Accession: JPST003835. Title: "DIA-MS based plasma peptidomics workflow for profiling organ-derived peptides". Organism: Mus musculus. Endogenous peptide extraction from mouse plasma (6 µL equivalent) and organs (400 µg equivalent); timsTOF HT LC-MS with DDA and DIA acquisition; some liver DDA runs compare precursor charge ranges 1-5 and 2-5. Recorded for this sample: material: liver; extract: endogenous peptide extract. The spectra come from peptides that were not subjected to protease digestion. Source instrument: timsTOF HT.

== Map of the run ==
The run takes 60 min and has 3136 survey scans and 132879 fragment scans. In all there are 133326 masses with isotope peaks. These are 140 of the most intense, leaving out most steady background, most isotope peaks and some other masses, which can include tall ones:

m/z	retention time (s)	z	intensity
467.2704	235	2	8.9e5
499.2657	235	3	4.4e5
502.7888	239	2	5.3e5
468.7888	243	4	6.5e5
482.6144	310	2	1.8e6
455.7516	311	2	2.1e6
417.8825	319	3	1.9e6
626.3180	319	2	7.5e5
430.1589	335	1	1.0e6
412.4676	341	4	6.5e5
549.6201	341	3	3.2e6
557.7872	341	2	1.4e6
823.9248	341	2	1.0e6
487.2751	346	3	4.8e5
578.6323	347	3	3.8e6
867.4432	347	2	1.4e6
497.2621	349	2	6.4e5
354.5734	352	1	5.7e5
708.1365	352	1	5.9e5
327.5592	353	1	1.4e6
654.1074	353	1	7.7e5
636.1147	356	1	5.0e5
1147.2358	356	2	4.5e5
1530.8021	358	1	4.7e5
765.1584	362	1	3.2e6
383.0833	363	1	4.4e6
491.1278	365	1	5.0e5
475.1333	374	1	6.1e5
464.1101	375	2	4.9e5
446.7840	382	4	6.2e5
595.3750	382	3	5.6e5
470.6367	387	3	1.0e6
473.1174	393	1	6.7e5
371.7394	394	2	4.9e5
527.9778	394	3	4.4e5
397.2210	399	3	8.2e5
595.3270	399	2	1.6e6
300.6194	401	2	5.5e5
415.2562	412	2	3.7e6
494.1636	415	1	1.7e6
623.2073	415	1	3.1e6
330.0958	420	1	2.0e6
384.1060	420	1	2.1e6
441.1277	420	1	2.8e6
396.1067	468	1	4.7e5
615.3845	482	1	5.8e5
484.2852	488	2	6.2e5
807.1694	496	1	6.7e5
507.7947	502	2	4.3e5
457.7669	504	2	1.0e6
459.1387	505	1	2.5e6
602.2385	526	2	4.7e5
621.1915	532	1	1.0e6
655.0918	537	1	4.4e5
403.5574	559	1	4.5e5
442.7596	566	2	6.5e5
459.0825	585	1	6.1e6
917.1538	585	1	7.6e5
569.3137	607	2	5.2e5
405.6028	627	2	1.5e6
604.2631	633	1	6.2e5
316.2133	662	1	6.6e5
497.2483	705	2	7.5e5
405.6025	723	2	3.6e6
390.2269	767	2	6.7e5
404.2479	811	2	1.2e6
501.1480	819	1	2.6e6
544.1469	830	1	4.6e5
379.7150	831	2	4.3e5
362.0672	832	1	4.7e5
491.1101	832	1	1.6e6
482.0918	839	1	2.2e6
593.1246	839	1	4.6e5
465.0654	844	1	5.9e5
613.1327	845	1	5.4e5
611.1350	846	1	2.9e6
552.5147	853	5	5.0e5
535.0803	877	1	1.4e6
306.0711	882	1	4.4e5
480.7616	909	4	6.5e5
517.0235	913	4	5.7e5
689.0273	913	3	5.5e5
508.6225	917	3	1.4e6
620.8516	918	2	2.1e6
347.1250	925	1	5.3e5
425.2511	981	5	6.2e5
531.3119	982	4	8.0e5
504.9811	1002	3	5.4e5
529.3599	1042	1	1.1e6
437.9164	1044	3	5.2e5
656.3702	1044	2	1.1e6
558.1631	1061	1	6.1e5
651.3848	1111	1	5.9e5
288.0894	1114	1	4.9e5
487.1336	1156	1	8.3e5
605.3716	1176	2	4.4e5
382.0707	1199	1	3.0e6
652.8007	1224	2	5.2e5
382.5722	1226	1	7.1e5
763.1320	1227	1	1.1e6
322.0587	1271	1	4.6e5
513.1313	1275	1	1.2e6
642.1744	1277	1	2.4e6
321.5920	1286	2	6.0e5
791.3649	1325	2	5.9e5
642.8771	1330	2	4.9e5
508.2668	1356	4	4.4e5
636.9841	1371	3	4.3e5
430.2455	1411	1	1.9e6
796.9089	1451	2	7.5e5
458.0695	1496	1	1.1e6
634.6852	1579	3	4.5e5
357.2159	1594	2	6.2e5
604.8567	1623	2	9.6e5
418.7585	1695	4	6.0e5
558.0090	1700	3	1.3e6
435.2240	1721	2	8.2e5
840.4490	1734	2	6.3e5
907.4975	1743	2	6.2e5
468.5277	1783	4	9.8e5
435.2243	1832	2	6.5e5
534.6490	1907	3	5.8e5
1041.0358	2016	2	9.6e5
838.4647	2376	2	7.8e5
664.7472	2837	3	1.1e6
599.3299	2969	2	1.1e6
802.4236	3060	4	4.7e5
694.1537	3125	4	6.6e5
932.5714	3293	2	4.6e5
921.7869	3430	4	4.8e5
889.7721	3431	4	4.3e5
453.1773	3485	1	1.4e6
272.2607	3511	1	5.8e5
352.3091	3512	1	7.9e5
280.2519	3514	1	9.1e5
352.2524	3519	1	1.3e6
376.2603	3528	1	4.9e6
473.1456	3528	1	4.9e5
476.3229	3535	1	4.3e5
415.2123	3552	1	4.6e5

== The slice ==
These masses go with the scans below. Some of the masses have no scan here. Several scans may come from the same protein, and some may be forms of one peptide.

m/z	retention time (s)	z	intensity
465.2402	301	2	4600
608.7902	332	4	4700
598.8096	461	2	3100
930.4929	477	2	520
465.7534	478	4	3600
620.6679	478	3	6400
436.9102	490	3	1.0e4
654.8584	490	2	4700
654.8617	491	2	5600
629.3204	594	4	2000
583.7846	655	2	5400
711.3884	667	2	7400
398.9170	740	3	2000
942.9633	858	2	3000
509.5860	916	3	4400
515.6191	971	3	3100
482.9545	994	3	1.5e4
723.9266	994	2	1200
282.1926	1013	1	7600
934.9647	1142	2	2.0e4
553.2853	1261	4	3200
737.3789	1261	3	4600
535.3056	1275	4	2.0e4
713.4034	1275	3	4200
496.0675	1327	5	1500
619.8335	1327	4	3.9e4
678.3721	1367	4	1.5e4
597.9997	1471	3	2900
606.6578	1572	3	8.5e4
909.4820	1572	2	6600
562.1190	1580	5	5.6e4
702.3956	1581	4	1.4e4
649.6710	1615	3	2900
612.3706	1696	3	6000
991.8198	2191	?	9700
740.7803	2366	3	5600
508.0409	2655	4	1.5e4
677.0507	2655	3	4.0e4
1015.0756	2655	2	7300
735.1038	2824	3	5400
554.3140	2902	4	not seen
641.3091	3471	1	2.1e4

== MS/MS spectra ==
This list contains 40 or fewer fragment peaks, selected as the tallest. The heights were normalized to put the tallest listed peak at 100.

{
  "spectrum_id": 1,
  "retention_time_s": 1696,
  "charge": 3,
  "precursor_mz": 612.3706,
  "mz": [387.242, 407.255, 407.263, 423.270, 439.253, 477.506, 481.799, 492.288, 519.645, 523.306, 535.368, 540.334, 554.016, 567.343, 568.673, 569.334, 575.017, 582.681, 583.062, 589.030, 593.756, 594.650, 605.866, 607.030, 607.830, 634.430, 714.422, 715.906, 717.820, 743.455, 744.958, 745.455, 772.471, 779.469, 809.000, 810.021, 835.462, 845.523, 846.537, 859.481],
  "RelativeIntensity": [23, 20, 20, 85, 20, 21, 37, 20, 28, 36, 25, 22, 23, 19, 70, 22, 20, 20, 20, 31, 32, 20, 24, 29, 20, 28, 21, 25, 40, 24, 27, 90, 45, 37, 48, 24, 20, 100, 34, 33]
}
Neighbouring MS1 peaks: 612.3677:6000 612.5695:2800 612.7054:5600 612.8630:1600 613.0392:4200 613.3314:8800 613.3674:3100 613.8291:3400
Fragment annotation: 407.26 = y3 +KFL, 535.37 = y4 +K, 634.43 = y5 +V, 845.52 = y7 +PN, 423.27 = y7++, 744.96 = y13++, 809.00 = y14++ +K, 439.25 = b8++, 859.48 = b8-H2O
First choice: AFKSRISSLPNVKKFL
Reliability: probable

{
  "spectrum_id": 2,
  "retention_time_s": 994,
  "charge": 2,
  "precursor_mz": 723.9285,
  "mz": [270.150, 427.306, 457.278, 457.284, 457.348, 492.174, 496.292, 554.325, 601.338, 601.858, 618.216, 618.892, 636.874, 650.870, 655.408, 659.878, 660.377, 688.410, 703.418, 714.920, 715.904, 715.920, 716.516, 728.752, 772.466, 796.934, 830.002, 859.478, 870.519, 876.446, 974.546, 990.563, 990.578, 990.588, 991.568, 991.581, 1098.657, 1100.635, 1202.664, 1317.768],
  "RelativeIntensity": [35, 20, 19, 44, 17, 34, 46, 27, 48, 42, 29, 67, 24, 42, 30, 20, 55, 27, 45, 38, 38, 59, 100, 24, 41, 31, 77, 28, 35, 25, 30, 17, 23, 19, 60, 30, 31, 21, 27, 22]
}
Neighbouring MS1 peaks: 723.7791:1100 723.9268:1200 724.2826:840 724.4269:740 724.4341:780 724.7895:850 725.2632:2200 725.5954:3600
Fragment annotation: 457.28 = y4, 1100.64 = y10, 688.41 = y12++ +FK, 703.42 = b6, 990.58 = b9 +SSL, 601.34 = b11++ +PN, 650.87 = b12++ +V, 859.48 = b8-H2O, 714.92 = p-H2O++
First choice: AFKSRISSLPNVK
Reliability: confident

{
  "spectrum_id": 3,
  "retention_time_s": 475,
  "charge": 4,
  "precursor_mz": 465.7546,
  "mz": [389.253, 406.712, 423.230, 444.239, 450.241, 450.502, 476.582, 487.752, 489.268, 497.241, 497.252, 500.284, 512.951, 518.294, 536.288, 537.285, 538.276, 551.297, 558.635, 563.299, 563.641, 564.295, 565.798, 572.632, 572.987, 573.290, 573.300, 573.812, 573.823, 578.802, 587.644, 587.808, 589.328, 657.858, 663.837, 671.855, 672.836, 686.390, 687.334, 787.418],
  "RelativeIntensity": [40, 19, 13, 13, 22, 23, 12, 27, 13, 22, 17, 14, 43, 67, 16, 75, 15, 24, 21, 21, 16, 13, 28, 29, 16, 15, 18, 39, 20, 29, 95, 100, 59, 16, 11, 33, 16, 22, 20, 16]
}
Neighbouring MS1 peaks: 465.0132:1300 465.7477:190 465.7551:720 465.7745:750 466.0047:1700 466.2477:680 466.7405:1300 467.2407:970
Fragment annotation: 389.25 = y3 +LRT, 518.29 = y4 +E, 589.33 = y5 +A, 686.39 = y6 +P, 564.30 = y10++, 512.95 = y13+++ +PRR, 558.64 = y14+++ +H, 587.64 = y15+++ +S, 537.29 = b9++, 587.81 = b10++ +T, 671.86 = b12++ +PA, 500.28 = y4-H2O, 578.80 = b10-H2O++, 497.25 = internal RQPD
First choice: VSHPRRQPDTPAELRT
Reliability: confident

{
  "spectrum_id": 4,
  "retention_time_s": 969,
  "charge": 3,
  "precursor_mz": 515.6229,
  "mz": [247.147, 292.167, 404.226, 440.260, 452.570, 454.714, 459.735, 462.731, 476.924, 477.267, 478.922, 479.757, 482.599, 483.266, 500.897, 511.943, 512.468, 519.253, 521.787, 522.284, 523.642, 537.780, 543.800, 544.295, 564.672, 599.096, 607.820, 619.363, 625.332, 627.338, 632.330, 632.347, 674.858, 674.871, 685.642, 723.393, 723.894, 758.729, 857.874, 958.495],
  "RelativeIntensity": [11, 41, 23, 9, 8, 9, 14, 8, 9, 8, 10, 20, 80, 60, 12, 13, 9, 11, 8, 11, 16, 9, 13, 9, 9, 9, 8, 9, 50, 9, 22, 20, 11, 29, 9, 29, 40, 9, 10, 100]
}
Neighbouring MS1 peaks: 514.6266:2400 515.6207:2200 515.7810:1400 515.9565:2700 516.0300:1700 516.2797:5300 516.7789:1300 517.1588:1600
Fragment annotation: 404.23 = y3 +TQR, 519.25 = y4 +D, 632.33 = y5 +L, 958.50 = y8 +PQT, 479.76 = y8++, 543.80 = y9++ +K, 625.33 = y10++ +Y, 674.86 = y11++ +V, 723.39 = y12++ +P, 482.60 = y12+++, 723.89 = y12++ isotope
First choice: VPVYKPQTLDTQR
Reliability: confident

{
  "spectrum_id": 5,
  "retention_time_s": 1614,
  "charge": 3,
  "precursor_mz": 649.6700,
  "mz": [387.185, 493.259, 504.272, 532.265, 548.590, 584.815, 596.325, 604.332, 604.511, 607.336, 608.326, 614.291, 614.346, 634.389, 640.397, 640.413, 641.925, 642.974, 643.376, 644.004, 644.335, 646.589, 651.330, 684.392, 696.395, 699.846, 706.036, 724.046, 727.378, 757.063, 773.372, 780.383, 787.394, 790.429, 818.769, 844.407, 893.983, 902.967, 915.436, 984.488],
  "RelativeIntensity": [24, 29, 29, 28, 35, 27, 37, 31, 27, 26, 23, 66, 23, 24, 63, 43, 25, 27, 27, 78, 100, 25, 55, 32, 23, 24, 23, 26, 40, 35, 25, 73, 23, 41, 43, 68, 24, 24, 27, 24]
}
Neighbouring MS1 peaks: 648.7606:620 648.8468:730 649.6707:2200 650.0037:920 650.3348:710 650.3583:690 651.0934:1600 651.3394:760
Fragment annotation: 504.27 = y4, 790.43 = y7 +SAK, 387.19 = b3 +[+42.0106]-SEK, 773.37 = b7, 844.41 = b8 +A, 915.44 = b9 +A, 614.35 = y5-H2O, 614.29 = b12-NH3++, 644.00 = p-NH3+++, 644.34 = p-NH3+++ isotope
First choice: [+42.0106]-SEKSVEAAAELSAKDLKE
Reliability: probable

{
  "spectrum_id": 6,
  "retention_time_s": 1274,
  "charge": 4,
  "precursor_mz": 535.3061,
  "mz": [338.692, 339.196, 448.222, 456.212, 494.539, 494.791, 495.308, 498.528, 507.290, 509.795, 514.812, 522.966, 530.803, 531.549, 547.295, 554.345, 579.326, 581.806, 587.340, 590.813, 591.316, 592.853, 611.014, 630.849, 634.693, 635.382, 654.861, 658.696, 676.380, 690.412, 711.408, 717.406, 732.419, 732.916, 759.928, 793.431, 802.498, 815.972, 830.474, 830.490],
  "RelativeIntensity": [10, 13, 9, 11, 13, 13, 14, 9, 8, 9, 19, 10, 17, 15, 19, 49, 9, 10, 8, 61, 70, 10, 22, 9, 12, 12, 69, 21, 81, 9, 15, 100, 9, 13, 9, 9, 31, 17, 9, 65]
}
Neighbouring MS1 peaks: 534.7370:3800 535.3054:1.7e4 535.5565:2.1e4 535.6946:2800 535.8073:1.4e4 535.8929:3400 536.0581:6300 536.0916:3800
Fragment annotation: 579.33 = y4, 676.38 = y5 +P, 338.69 = y5++, 547.30 = y9++, 590.81 = y10++ +S, 654.86 = y11++ +K, 711.41 = y12++ +I, 554.35 = b5, 717.41 = b6 +Y, 830.49 = b7 +I, 581.81 = y10-H2O++, 630.85 = b11-NH3++, 802.50 = a7, 530.80 = p-H2O++++, 448.22 = internal KSTM, 495.31 = internal PQRL, 591.32 = y10++ isotope
First choice: NVRALYIKSTMGKPQRLY
Reliability: probable

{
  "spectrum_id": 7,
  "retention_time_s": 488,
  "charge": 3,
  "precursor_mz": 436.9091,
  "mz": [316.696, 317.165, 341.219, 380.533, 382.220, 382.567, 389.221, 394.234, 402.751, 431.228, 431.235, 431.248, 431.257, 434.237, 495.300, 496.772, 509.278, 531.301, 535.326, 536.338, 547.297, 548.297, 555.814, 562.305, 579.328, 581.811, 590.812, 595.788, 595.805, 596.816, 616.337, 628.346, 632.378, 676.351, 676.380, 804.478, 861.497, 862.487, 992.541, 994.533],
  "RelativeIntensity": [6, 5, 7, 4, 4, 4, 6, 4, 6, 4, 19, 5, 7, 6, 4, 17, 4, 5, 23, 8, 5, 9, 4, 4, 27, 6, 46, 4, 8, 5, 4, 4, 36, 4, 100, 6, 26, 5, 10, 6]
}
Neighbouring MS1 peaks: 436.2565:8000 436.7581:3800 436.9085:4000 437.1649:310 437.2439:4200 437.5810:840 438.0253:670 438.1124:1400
Compared with scan 6, the neutral mass is about 829.49 Da lighter. The peaks in common include scan 6's y4, y5, y9++ and y10++.
Fragment annotation: 579.33 = y4, 676.38 = y5 +P, 804.48 = y6 +K, 861.50 = y7 +G, 431.25 = y7++, 992.54 = y8 +M, 496.77 = y8++, 547.30 = y9++ +T, 590.81 = y10++ +S, 434.24 = y3-NH3, 562.31 = y4-NH3, 581.81 = y10-H2O++, 555.81 = b10-NH3++, 431.24 = p-NH3+++, 317.17 = internal MGK, 382.22 = internal PQR
First choice: KSTMGKPQRLY
Reliability: confident

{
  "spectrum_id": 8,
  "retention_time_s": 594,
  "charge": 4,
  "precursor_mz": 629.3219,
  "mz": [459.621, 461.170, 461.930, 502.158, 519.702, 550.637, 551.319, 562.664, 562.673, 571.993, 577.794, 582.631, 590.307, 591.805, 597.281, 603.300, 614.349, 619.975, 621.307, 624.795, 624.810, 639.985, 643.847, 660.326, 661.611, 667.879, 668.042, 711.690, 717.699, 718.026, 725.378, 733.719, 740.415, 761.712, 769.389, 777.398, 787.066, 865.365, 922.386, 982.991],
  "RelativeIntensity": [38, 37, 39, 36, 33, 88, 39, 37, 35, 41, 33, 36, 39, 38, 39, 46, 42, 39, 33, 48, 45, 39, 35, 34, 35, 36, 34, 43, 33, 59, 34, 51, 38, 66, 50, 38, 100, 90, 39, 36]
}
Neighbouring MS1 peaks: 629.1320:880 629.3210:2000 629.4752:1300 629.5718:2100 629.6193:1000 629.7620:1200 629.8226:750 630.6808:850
Fragment annotation: 550.64 = y15+++, 865.37 = b8, 922.39 = b9 +G, 787.07 = b22+++, 614.35 = y11-H2O++, 624.81 = p-H2O++++
First choice: ANMYRGGDGPLHVSRGKTNHPLH
Reliability: possible

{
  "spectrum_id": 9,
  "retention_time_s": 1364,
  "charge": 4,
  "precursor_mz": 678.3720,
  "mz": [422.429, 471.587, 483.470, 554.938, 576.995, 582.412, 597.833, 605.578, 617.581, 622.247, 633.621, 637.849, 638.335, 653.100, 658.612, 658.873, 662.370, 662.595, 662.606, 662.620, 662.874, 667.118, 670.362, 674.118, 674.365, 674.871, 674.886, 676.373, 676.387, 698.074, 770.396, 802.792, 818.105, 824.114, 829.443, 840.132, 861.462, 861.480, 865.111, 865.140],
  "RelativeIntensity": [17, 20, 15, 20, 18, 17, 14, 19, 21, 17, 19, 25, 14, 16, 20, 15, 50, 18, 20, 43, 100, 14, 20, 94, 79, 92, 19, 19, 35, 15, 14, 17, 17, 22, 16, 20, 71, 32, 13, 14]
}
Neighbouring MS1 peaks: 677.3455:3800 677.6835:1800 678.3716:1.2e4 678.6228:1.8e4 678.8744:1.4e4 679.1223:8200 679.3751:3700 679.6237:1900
Fragment annotation: 676.37 = y5, 861.48 = y7 +GK, 861.46 = y21+++, 770.40 = b6, 662.37 = p-CH4SO++++, 674.12 = p-NH3++++, 662.62 = p-CH4SO++++ isotope, 662.87 = p-CH4SO++++ 2nd isotope, 674.37 = p-NH3++++ isotope
First choice: KNWQNVRALYIKSTM[+15.9949]GKPQRLY
Reliability: possible

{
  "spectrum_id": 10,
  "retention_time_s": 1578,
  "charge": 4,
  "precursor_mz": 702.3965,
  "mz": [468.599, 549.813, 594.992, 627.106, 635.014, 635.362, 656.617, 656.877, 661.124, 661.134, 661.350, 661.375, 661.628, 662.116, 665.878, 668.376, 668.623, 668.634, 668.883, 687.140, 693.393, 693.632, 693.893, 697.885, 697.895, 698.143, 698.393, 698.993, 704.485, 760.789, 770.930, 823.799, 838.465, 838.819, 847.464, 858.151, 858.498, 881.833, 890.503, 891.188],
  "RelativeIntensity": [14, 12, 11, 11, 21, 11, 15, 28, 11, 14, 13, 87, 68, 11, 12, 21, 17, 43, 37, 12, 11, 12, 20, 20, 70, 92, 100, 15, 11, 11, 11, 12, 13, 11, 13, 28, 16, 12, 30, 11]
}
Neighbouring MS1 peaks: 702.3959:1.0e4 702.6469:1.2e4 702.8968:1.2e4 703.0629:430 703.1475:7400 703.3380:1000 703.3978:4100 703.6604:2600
Fragment annotation: 697.90 = y11++, 858.15 = y22+++, 890.50 = y23+++ +P, 549.81 = b10++, 770.93 = b14++, 594.99 = b16+++ +IE, 838.47 = b22+++, 697.89 = p-H2O++++, 698.14 = p-NH3++++, 698.39 = p-NH3++++ isotope
First choice: HPGSQRKPPLDAKQIEEARKVFKF
Reliability: probable

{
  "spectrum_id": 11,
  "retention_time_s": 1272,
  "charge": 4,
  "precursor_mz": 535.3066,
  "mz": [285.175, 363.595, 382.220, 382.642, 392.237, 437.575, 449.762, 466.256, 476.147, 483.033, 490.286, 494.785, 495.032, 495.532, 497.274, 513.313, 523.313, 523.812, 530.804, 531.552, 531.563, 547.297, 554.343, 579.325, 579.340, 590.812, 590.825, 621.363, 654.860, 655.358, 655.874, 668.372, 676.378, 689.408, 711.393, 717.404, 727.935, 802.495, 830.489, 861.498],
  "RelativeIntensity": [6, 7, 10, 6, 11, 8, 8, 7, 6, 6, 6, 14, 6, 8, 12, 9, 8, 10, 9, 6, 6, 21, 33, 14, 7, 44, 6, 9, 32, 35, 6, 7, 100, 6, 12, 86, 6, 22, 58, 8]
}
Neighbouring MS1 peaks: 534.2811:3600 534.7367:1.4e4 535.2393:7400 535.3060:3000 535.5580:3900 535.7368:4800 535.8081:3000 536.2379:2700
The same precursor as scan 6 and at about the same time. The peaks in common include scan 6's b5, b6, b7, y4, y5, y9++, y10++ and y11++.
Fragment annotation: 579.33 = y4, 676.38 = y5 +P, 861.50 = y7 +GK, 547.30 = y9++ +TM, 590.81 = y10++ +S, 654.86 = y11++ +K, 554.34 = b5, 717.40 = b6 +Y, 830.49 = b7 +I, 523.31 = b9++ +KS, 689.41 = a6, 802.50 = a7, 530.80 = p-H2O++++, 382.22 = internal PQR, 523.81 = b9++ isotope, 655.36 = y11++ isotope
First choice: NVRALYIKSTMGKPQRLY
Reliability: probable

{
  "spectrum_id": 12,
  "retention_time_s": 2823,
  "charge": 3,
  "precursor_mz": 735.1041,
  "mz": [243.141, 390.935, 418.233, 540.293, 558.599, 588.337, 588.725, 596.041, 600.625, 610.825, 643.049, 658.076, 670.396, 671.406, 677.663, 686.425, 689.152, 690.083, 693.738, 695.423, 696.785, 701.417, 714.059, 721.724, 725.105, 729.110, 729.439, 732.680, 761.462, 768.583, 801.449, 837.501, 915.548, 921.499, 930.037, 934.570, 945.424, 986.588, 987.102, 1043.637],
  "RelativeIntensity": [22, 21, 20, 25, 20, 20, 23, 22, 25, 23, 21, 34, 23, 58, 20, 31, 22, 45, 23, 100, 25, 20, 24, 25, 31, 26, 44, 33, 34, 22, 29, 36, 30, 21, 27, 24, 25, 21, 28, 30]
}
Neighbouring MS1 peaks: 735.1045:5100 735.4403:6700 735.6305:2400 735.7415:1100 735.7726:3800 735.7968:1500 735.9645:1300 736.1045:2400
Fragment annotation: 588.34 = y11++, 761.46 = b7, 915.55 = b9 +PG, 671.41 = b13++, 837.50 = b16++ +GKF, 1043.64 = y10-H2O, 686.43 = b6-H2O, 729.11 = p-H2O+++, 729.44 = p-NH3+++
First choice: [-17.0265]-QIPRILGPGLNKAGKFPSLLT
Reliability: probable

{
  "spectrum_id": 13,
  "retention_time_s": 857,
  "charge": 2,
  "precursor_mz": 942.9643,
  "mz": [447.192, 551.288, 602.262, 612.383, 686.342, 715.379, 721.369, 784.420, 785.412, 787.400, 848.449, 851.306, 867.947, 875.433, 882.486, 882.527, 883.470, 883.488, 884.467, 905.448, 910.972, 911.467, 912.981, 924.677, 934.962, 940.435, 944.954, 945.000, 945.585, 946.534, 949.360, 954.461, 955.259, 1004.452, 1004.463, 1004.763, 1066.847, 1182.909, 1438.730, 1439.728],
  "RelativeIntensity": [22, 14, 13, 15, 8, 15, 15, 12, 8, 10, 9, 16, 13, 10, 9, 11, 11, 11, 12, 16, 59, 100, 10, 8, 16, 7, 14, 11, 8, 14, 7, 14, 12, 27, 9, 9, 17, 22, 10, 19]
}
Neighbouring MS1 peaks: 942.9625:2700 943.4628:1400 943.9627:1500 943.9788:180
Fragment annotation: 785.41 = y8, 882.49 = y9 +P, 1438.73 = y15, 848.45 = y17++ +EK, 447.19 = b3 +[+42.0106]-M[+15.9949]EK, 905.45 = b17++, 551.29 = b5-CH4SO
First choice: [+42.0106]-M[+15.9949]EKPAASTEPQGSRPALG
Reliability: probable

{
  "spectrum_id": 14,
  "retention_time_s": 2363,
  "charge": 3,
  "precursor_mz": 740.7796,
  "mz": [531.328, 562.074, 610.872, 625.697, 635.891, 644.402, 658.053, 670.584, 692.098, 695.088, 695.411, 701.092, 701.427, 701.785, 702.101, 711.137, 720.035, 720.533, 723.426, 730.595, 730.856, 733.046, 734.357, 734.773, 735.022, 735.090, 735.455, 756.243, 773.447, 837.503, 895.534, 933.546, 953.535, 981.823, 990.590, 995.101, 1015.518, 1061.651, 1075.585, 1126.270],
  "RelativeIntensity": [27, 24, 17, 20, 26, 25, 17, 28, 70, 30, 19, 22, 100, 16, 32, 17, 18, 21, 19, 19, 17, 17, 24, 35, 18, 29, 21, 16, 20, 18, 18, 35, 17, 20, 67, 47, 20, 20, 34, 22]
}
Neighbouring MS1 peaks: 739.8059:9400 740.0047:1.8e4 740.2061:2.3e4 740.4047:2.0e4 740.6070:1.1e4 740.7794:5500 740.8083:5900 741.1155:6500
Fragment annotation: 933.55 = y9, 1061.65 = y10 +K, 531.33 = y10++, 644.40 = b12++, 635.89 = b12-NH3++, 837.50 = b16-NH3++, 734.77 = p-H2O+++, 735.09 = p-NH3+++
First choice: QIPRILGPGLNKAGKFPSLLT
Reliability: possible

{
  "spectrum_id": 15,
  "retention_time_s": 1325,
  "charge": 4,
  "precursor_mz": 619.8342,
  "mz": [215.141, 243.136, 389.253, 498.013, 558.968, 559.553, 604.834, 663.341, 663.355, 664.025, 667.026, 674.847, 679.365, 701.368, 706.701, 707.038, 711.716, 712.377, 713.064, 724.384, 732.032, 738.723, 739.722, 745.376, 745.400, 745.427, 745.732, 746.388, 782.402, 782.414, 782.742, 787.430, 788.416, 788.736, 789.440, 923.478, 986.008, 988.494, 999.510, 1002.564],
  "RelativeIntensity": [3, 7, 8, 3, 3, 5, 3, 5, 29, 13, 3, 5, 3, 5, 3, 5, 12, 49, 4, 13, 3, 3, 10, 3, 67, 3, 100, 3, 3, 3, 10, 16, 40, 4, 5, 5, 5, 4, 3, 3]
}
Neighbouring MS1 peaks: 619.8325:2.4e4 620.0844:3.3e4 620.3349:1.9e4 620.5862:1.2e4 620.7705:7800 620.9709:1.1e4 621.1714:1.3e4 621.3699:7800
Fragment annotation: 389.25 = y3 +LRT, 787.43 = y7, 999.51 = y9 +PD, 663.36 = y17+++, 712.38 = y18+++ +F, 745.40 = y19+++ +V, 788.42 = y20+++ +E, 243.14 = b2 +LE, 986.01 = y17-NH3++, 215.14 = a2, 745.73 = y19+++ isotope
First choice: LEVFQVSHPRRQPDTPAELRT
Reliability: probable

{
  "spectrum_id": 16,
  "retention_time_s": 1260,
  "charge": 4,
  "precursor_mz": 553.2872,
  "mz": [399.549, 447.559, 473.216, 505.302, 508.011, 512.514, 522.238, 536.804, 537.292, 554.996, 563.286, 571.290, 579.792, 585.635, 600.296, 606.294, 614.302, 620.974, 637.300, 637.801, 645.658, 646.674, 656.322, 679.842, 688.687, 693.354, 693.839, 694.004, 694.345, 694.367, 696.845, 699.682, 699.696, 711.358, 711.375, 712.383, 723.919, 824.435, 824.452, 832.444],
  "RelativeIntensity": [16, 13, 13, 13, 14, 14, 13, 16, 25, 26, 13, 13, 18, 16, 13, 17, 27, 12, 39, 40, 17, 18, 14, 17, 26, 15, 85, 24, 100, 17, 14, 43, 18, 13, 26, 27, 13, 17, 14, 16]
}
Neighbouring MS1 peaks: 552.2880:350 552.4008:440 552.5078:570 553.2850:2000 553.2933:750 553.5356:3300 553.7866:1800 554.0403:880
Fragment annotation: 711.38 = y6, 824.45 = y7 +L, 699.68 = y18+++, 579.79 = b10++, 637.30 = b11++ +D, 693.84 = b12++ +I, 688.69 = b18+++, 693.35 = y6-H2O, 694.35 = y6-NH3, 637.80 = b11++ isotope
First choice: IGTVHQQQHEDILSKTFTQ
Reliability: probable

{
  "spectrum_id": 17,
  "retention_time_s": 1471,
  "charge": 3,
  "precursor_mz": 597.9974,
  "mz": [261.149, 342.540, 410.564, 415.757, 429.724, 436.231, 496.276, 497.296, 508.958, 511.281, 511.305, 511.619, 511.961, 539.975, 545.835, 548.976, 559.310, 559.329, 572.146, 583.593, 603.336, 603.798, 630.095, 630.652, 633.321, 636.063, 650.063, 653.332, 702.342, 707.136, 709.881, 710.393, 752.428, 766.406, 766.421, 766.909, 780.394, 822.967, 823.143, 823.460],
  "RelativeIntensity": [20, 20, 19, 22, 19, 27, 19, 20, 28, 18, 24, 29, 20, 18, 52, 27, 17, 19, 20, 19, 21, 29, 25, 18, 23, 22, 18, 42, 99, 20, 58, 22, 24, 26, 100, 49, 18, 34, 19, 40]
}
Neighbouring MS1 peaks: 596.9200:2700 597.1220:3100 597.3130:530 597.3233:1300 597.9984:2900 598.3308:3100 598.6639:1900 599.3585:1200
Fragment annotation: 261.15 = y2 +LE, 497.30 = y8++, 603.34 = y10++ +DP, 702.34 = b6, 603.80 = b10++, 653.33 = b11++ +V, 709.88 = b12++ +L, 766.42 = b13++ +L, 822.97 = b14++ +L, 766.41 = y13-NH3++
First choice: SRLTEDPNHRVLLLE
Reliability: confident

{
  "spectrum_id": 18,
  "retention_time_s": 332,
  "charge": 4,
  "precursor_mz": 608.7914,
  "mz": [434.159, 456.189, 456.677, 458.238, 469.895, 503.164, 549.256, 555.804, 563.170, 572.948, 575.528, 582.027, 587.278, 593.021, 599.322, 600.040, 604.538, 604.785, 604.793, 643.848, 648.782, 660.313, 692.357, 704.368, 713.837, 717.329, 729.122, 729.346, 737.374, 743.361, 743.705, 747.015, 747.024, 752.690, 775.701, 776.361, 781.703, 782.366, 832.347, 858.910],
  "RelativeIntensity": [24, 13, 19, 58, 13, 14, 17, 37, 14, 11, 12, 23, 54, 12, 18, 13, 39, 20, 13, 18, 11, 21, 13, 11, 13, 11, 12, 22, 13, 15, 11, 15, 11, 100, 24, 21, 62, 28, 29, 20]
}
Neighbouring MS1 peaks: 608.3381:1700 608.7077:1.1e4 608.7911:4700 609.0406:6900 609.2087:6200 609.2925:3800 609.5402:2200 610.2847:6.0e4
Fragment annotation: 643.85 = y12++, 858.91 = y16++, 572.95 = y16+++, 458.24 = b4, 587.28 = b5 +E, 752.69 = b20+++, 781.70 = b21+++ +S, 692.36 = y13-H2O++, 604.54 = p-NH3++++, 503.16 = internal EEED, 604.79 = p-NH3++++ isotope, 604.79 = p-NH3++++ isotope
First choice: RTAEEEDEADPKRQKTENGASA
Reliability: probable

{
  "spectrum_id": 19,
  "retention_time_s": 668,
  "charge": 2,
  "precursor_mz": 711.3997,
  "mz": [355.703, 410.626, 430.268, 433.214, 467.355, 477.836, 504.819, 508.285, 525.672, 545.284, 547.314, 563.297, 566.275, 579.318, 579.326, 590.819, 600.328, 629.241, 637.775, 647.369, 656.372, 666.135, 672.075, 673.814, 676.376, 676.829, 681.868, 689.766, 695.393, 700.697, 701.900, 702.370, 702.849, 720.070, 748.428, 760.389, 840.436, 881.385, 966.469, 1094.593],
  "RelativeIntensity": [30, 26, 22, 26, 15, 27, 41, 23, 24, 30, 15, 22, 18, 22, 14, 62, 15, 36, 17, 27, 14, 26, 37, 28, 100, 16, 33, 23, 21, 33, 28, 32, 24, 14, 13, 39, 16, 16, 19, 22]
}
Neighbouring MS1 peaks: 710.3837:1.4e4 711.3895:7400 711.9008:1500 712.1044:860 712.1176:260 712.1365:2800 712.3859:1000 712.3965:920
Relative to scan 7, this peptide measures about 113.08 Da heavier. Recurring here: scan 7's y4, y5 and y10++.
Fragment annotation: 579.33 = y4, 676.38 = y5 +P, 590.82 = y10++, 430.27 = b4, 600.33 = b6-H2O
First choice: IKSTMGKPQRLY
Reliability: probable

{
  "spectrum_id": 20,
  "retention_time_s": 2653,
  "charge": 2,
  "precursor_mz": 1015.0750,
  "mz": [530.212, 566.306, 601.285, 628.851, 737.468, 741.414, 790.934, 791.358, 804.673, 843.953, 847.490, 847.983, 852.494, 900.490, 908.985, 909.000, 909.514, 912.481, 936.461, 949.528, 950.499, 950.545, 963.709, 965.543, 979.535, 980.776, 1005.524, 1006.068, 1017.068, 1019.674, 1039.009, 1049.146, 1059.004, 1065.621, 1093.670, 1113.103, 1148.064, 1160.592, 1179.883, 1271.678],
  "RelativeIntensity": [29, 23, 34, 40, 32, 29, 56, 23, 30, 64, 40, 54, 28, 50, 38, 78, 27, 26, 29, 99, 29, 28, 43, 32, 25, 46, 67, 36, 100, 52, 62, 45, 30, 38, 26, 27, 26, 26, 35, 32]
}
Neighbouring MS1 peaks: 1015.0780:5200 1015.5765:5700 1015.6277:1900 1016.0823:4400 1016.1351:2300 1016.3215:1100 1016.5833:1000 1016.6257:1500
Fragment annotation: 936.46 = y8, 909.00 = y15++, 965.54 = y16++ +L, 737.47 = b6, 852.49 = b7 +D, 1093.67 = b9 +KL, 790.93 = b13++, 847.49 = b14++ +L, 949.53 = b16++ +GF, 900.49 = y15-NH3++, 1006.07 = p-H2O++
First choice: VLPWLKDKLKDEDLGFL
Reliability: confident

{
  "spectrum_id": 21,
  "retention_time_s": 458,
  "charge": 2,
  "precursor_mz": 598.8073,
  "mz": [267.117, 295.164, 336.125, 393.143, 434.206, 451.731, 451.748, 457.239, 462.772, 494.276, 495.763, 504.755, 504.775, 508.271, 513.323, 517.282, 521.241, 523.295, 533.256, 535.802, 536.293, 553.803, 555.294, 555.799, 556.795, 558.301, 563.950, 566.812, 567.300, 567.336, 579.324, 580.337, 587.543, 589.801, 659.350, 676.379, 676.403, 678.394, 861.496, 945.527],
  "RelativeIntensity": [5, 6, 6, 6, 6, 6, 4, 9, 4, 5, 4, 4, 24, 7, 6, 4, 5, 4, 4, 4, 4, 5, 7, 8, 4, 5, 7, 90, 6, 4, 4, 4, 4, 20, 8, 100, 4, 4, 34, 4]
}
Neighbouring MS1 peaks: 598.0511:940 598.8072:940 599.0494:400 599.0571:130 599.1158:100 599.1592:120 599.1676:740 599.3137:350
Compared with scan 7, this peptide measures about 112.11 Da lighter. Shared peaks include scan 7's y4, y5 and y7.
Fragment annotation: 295.16 = y2 +LY, 579.32 = y4 +QR, 676.38 = y5 +P, 861.50 = y7 +GK, 504.78 = y8++ +M[+15.9949], 555.29 = y9++ +T, 336.13 = b3 +STM[+15.9949], 393.14 = b4 +G, 521.24 = b5 +K, 451.73 = b8++ +PQR, 508.27 = b9++ +L, 659.35 = y5-NH3, 523.30 = y9-CH4SO++, 457.24 = b5-CH4SO, 566.81 = p-CH4SO++, 589.80 = p-H2O++, 434.21 = internal TM[+15.9949]GK, 555.80 = y9++ isotope
First choice: STM[+15.9949]GKPQRLY
Reliability: confident

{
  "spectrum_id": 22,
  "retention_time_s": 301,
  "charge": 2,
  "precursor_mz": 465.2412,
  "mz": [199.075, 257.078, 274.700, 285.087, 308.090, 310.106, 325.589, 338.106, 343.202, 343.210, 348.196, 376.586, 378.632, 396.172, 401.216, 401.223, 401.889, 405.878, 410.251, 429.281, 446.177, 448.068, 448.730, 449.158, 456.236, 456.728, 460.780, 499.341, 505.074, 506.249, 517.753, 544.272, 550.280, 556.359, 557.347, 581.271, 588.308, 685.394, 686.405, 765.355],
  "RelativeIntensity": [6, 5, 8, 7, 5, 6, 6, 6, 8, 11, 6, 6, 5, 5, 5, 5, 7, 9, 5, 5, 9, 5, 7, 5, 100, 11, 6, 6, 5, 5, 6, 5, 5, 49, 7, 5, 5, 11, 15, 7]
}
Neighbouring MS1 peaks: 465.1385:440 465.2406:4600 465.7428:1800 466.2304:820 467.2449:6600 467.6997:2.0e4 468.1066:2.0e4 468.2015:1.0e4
Fragment annotation: 499.34 = y4, 556.36 = y5 +G, 685.39 = y6 +E, 343.20 = y6++, 765.36 = b7-H2O, 456.24 = p-H2O++, 456.73 = p-NH3++, 410.25 = internal GPVR
First choice: EDEGPVRK
Reliability: probable

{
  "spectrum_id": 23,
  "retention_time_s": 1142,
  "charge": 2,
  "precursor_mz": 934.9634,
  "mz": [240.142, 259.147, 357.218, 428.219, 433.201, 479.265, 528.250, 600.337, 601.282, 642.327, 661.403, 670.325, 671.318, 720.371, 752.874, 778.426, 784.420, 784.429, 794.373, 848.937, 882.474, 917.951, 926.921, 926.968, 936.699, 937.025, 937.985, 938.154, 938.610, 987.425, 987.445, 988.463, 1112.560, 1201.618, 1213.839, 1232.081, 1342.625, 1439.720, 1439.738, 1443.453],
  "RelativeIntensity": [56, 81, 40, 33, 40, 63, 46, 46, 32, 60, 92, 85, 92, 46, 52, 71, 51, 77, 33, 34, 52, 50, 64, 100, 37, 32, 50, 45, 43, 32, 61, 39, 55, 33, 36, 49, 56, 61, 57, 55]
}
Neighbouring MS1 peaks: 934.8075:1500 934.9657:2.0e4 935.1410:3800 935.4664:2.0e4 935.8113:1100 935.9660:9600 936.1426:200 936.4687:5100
Fragment annotation: 357.22 = y4, 600.34 = y6 +SR, 882.47 = y9 +PQG, 1112.56 = y11 +TE, 528.25 = b4, 670.33 = b6 +AA, 987.45 = b9 +STE, 642.33 = a6
First choice: [+42.0106]-MEKPAASTEPQGSRPALG
Reliability: probable

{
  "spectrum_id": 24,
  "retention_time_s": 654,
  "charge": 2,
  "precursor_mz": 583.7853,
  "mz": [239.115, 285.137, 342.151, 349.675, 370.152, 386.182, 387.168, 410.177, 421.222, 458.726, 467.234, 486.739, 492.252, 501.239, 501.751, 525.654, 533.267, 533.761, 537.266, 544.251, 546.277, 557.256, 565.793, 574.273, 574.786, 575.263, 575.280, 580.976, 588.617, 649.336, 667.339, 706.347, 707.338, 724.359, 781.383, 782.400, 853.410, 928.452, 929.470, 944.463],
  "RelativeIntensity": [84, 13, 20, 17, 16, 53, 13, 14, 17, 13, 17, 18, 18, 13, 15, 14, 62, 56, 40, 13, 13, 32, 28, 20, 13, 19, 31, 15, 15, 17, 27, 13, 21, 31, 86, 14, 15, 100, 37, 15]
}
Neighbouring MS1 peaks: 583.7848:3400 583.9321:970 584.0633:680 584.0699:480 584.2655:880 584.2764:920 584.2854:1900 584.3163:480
Fragment annotation: 667.34 = y7, 724.36 = y8 +G, 781.38 = y9 +G, 928.45 = y10 +F, 533.27 = y11++ +H, 239.12 = b2 +TH, 386.18 = b3 +F, 557.26 = b6 +GGG, 944.46 = b10, 546.28 = b11++ +F, 649.34 = y7-H2O, 706.35 = y8-H2O, 707.34 = y8-NH3, 537.27 = b11-H2O++, 574.79 = p-H2O++, 575.26 = p-NH3++, 285.14 = internal HF
First choice: THFGGGKTTGFG
Reliability: confident

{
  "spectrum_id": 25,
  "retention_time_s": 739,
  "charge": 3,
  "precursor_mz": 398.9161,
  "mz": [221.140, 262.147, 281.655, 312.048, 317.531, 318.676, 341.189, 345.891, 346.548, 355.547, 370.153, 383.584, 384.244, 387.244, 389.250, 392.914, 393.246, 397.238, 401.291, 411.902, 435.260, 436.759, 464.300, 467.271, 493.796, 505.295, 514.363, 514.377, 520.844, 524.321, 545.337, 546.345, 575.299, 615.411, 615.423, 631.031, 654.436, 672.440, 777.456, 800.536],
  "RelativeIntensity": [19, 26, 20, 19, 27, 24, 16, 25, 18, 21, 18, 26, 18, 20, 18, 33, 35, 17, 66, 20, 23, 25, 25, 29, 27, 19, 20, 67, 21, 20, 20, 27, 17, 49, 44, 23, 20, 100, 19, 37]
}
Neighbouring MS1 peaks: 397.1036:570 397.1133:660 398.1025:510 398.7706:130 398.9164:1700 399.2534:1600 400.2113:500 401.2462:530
Fragment annotation: 401.29 = y3 +RLL, 514.38 = y4 +I, 615.42 = y5 +T, 672.44 = y6 +G, 800.54 = y7 +K, 341.19 = b6++, 654.44 = y6-H2O, 505.30 = b4-H2O, 281.66 = b5-H2O++, 467.27 = b8-NH3++, 392.91 = p-H2O+++, 393.25 = p-NH3+++
First choice: HKEKGTIRLL
Reliability: confident

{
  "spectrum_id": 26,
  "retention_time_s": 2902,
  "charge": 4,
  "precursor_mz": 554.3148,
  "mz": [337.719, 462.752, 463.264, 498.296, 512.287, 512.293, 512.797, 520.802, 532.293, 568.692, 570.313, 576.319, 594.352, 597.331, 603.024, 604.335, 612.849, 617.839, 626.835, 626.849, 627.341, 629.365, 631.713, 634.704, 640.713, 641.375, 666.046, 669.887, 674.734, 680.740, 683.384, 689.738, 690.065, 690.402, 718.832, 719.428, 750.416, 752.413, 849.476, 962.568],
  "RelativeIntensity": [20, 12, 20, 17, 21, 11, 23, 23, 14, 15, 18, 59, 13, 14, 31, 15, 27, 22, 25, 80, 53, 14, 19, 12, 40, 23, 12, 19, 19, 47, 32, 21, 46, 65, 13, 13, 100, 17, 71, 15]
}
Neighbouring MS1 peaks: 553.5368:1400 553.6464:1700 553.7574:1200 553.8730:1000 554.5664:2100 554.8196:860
Fragment annotation: 750.42 = y6, 849.48 = y7 +V, 962.57 = y8 +L, 462.75 = b8++, 512.29 = b9++ +V, 576.32 = b10++ +Q, 626.84 = b11++ +T, 683.38 = b12++ +L, 603.02 = b16+++, 640.71 = b17+++ +L, 689.74 = b18+++ +F, 617.84 = b11-H2O++
First choice: SRPNLRAEVQTLVSRVLFE
Reliability: confident

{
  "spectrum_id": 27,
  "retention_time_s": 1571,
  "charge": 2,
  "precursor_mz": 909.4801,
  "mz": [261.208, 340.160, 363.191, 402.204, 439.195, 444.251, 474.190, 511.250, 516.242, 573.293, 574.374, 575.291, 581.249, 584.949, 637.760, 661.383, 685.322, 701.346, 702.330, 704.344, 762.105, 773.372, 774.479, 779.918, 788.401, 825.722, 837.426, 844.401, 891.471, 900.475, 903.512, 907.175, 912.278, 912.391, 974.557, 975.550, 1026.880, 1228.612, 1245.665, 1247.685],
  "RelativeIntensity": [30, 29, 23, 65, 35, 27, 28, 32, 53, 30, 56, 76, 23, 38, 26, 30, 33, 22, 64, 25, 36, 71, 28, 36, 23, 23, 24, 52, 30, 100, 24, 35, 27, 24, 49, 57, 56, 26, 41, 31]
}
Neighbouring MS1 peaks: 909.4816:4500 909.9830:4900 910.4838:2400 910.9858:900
Relative to scan 5, the neutral mass is about 129.04 Da lighter. Shared peaks include that scan's b7 and b8. Shifted by that mass: that scan's y7 to 661.38 (y6 here).
Fragment annotation: 661.38 = y6, 774.48 = y7 +L, 903.51 = y8 +E, 974.56 = y9 +A, 1245.67 = y12 +EAA, 573.29 = b5, 702.33 = b6 +E, 773.37 = b7 +A, 844.40 = b8 +A, 900.48 = p-H2O++
First choice: [+42.0106]-SEKSVEAAAELSAKDLK
Reliability: probable

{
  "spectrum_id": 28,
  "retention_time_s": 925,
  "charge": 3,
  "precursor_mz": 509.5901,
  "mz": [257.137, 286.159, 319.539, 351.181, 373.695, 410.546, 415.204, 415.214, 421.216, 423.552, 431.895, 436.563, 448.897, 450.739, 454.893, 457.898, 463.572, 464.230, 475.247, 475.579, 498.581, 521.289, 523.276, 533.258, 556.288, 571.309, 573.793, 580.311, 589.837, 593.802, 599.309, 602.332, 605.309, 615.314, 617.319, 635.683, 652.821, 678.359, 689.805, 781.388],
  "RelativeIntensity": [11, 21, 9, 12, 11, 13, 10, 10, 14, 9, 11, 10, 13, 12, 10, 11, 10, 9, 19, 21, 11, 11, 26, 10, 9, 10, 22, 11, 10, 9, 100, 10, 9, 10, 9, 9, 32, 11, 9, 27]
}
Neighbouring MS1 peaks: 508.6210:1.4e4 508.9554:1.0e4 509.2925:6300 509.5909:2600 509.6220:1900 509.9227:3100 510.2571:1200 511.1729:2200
Relative to scan 24, this peptide measures about 360.19 Da heavier. Recurring here: scan 24's y9 and y11++. Shifted by that mass: that scan's b2 to 599.31 (b5 here).
Fragment annotation: 781.39 = y9, 533.26 = y11++ +HF, 599.31 = b5, 373.70 = b6++ +F, 523.28 = b10++, 573.79 = b11++ +T, 652.82 = b13++ +TG, 615.31 = b12-H2O++, 571.31 = a5
First choice: GFRTHFGGGKTTGFG
Reliability: probable

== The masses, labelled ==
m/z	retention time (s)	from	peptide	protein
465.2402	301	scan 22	EDEGPVRK	Ptms
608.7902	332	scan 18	RTAEEEDEADPKRQKTENGASA	Ptms
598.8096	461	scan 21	STM[+15.9949]GKPQRLY	Rpl10a
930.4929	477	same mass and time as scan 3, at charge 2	VSHPRRQPDTPAELRT	Gstz1
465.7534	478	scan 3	VSHPRRQPDTPAELRT	Gstz1
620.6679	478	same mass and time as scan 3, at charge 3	VSHPRRQPDTPAELRT	Gstz1
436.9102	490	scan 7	KSTMGKPQRLY	Rpl10a
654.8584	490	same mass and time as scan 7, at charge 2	KSTMGKPQRLY	Rpl10a
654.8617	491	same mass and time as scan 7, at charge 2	KSTMGKPQRLY	Rpl10a
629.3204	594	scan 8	ANMYRGGDGPLHVSRGKTNHPLH (uncertain)	Chdh, if the peptide is right
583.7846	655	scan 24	THFGGGKTTGFG	Rps24
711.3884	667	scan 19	IKSTMGKPQRLY	Rpl10a
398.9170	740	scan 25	HKEKGTIRLL	Ranbp1
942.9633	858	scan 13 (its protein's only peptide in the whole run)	[+42.0106]-M[+15.9949]EKPAASTEPQGSRPALG	Stard10 (rests on one peptide)
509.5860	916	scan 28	GFRTHFGGGKTTGFG	Rps24
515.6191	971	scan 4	VPVYKPQTLDTQR	Chdh
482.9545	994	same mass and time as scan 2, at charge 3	AFKSRISSLPNVK	Gsta2 (or a close relative)
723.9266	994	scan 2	AFKSRISSLPNVK	Gsta2 (or a close relative)
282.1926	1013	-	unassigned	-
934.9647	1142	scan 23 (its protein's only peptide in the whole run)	[+42.0106]-MEKPAASTEPQGSRPALG	Stard10 (rests on one peptide)
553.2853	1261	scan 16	IGTVHQQQHEDILSKTFTQ	Dhtkd1
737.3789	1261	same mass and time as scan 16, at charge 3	IGTVHQQQHEDILSKTFTQ	Dhtkd1
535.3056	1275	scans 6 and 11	NVRALYIKSTMGKPQRLY	Rpl10a
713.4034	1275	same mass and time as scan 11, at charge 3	NVRALYIKSTMGKPQRLY	Rpl10a
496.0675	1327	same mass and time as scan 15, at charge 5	LEVFQVSHPRRQPDTPAELRT	Gstz1
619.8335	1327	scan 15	LEVFQVSHPRRQPDTPAELRT	Gstz1
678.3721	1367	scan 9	KNWQNVRALYIKSTM[+15.9949]GKPQRLY (uncertain)	Rpl10a, if the peptide is right
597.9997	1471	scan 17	SRLTEDPNHRVLLLE	Chdh
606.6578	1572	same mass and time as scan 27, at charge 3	[+42.0106]-SEKSVEAAAELSAKDLK	Ptms
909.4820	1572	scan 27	[+42.0106]-SEKSVEAAAELSAKDLK	Ptms
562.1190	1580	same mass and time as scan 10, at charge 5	HPGSQRKPPLDAKQIEEARKVFKF	Gsta2
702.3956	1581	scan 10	HPGSQRKPPLDAKQIEEARKVFKF	Gsta2
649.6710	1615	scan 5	[+42.0106]-SEKSVEAAAELSAKDLKE	Ptms
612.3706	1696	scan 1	AFKSRISSLPNVKKFL	Gsta2 (or a close relative)
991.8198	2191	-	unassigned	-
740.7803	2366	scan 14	QIPRILGPGLNKAGKFPSLLT (uncertain)	Rpl10a, if the peptide is right
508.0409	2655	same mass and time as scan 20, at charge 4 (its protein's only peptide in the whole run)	VLPWLKDKLKDEDLGFL	Cfb (rests on one peptide)
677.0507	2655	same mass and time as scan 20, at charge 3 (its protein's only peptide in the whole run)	VLPWLKDKLKDEDLGFL	Cfb (rests on one peptide)
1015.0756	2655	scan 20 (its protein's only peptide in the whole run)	VLPWLKDKLKDEDLGFL	Cfb (rests on one peptide)
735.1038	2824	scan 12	[-17.0265]-QIPRILGPGLNKAGKFPSLLT	Rpl10a
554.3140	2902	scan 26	SRPNLRAEVQTLVSRVLFE	Chdh
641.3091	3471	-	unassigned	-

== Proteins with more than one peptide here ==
- Scans 1, 2 and 10: 3 peptides of Glutathione S-transferase A2 (Gsta2, P10648). These scans cover residues 183-222 of its 222 residues. 2 of the peptides could also come from a close relative.
- Scans 3 and 15: 2 peptides of Maleylacetoacetate isomerase (Gstz1, Q9WVL0). These scans cover residues 196-216 of its 216 residues.
- Scans 4, 17 and 26: 3 peptides of Choline dehydrogenase, mitochondrial (Chdh, Q8BJ64). These scans cover residues 59-73, 252-270 and 584-596 of its 596 residues. Scan 8 may belong here too.
- Scans 5, 18, 22 and 27: 4 peptides of Parathymosin (Ptms, Q9D0J8). These scans cover residues 2-19 and 72-101 of its 101 residues.
- Scans 6, 7, 11, 12, 19 and 21: 5 peptides of Large ribosomal subunit protein uL1 (Rpl10a, P53026). These scans cover residues 119-139 and 200-217 of its 217 residues. Scans 9 and 14 may belong here too.
- Scans 24 and 28: 2 peptides of Small ribosomal subunit protein eS24 (Rps24, P62849). These scans cover residues 59-73 of its 133 residues.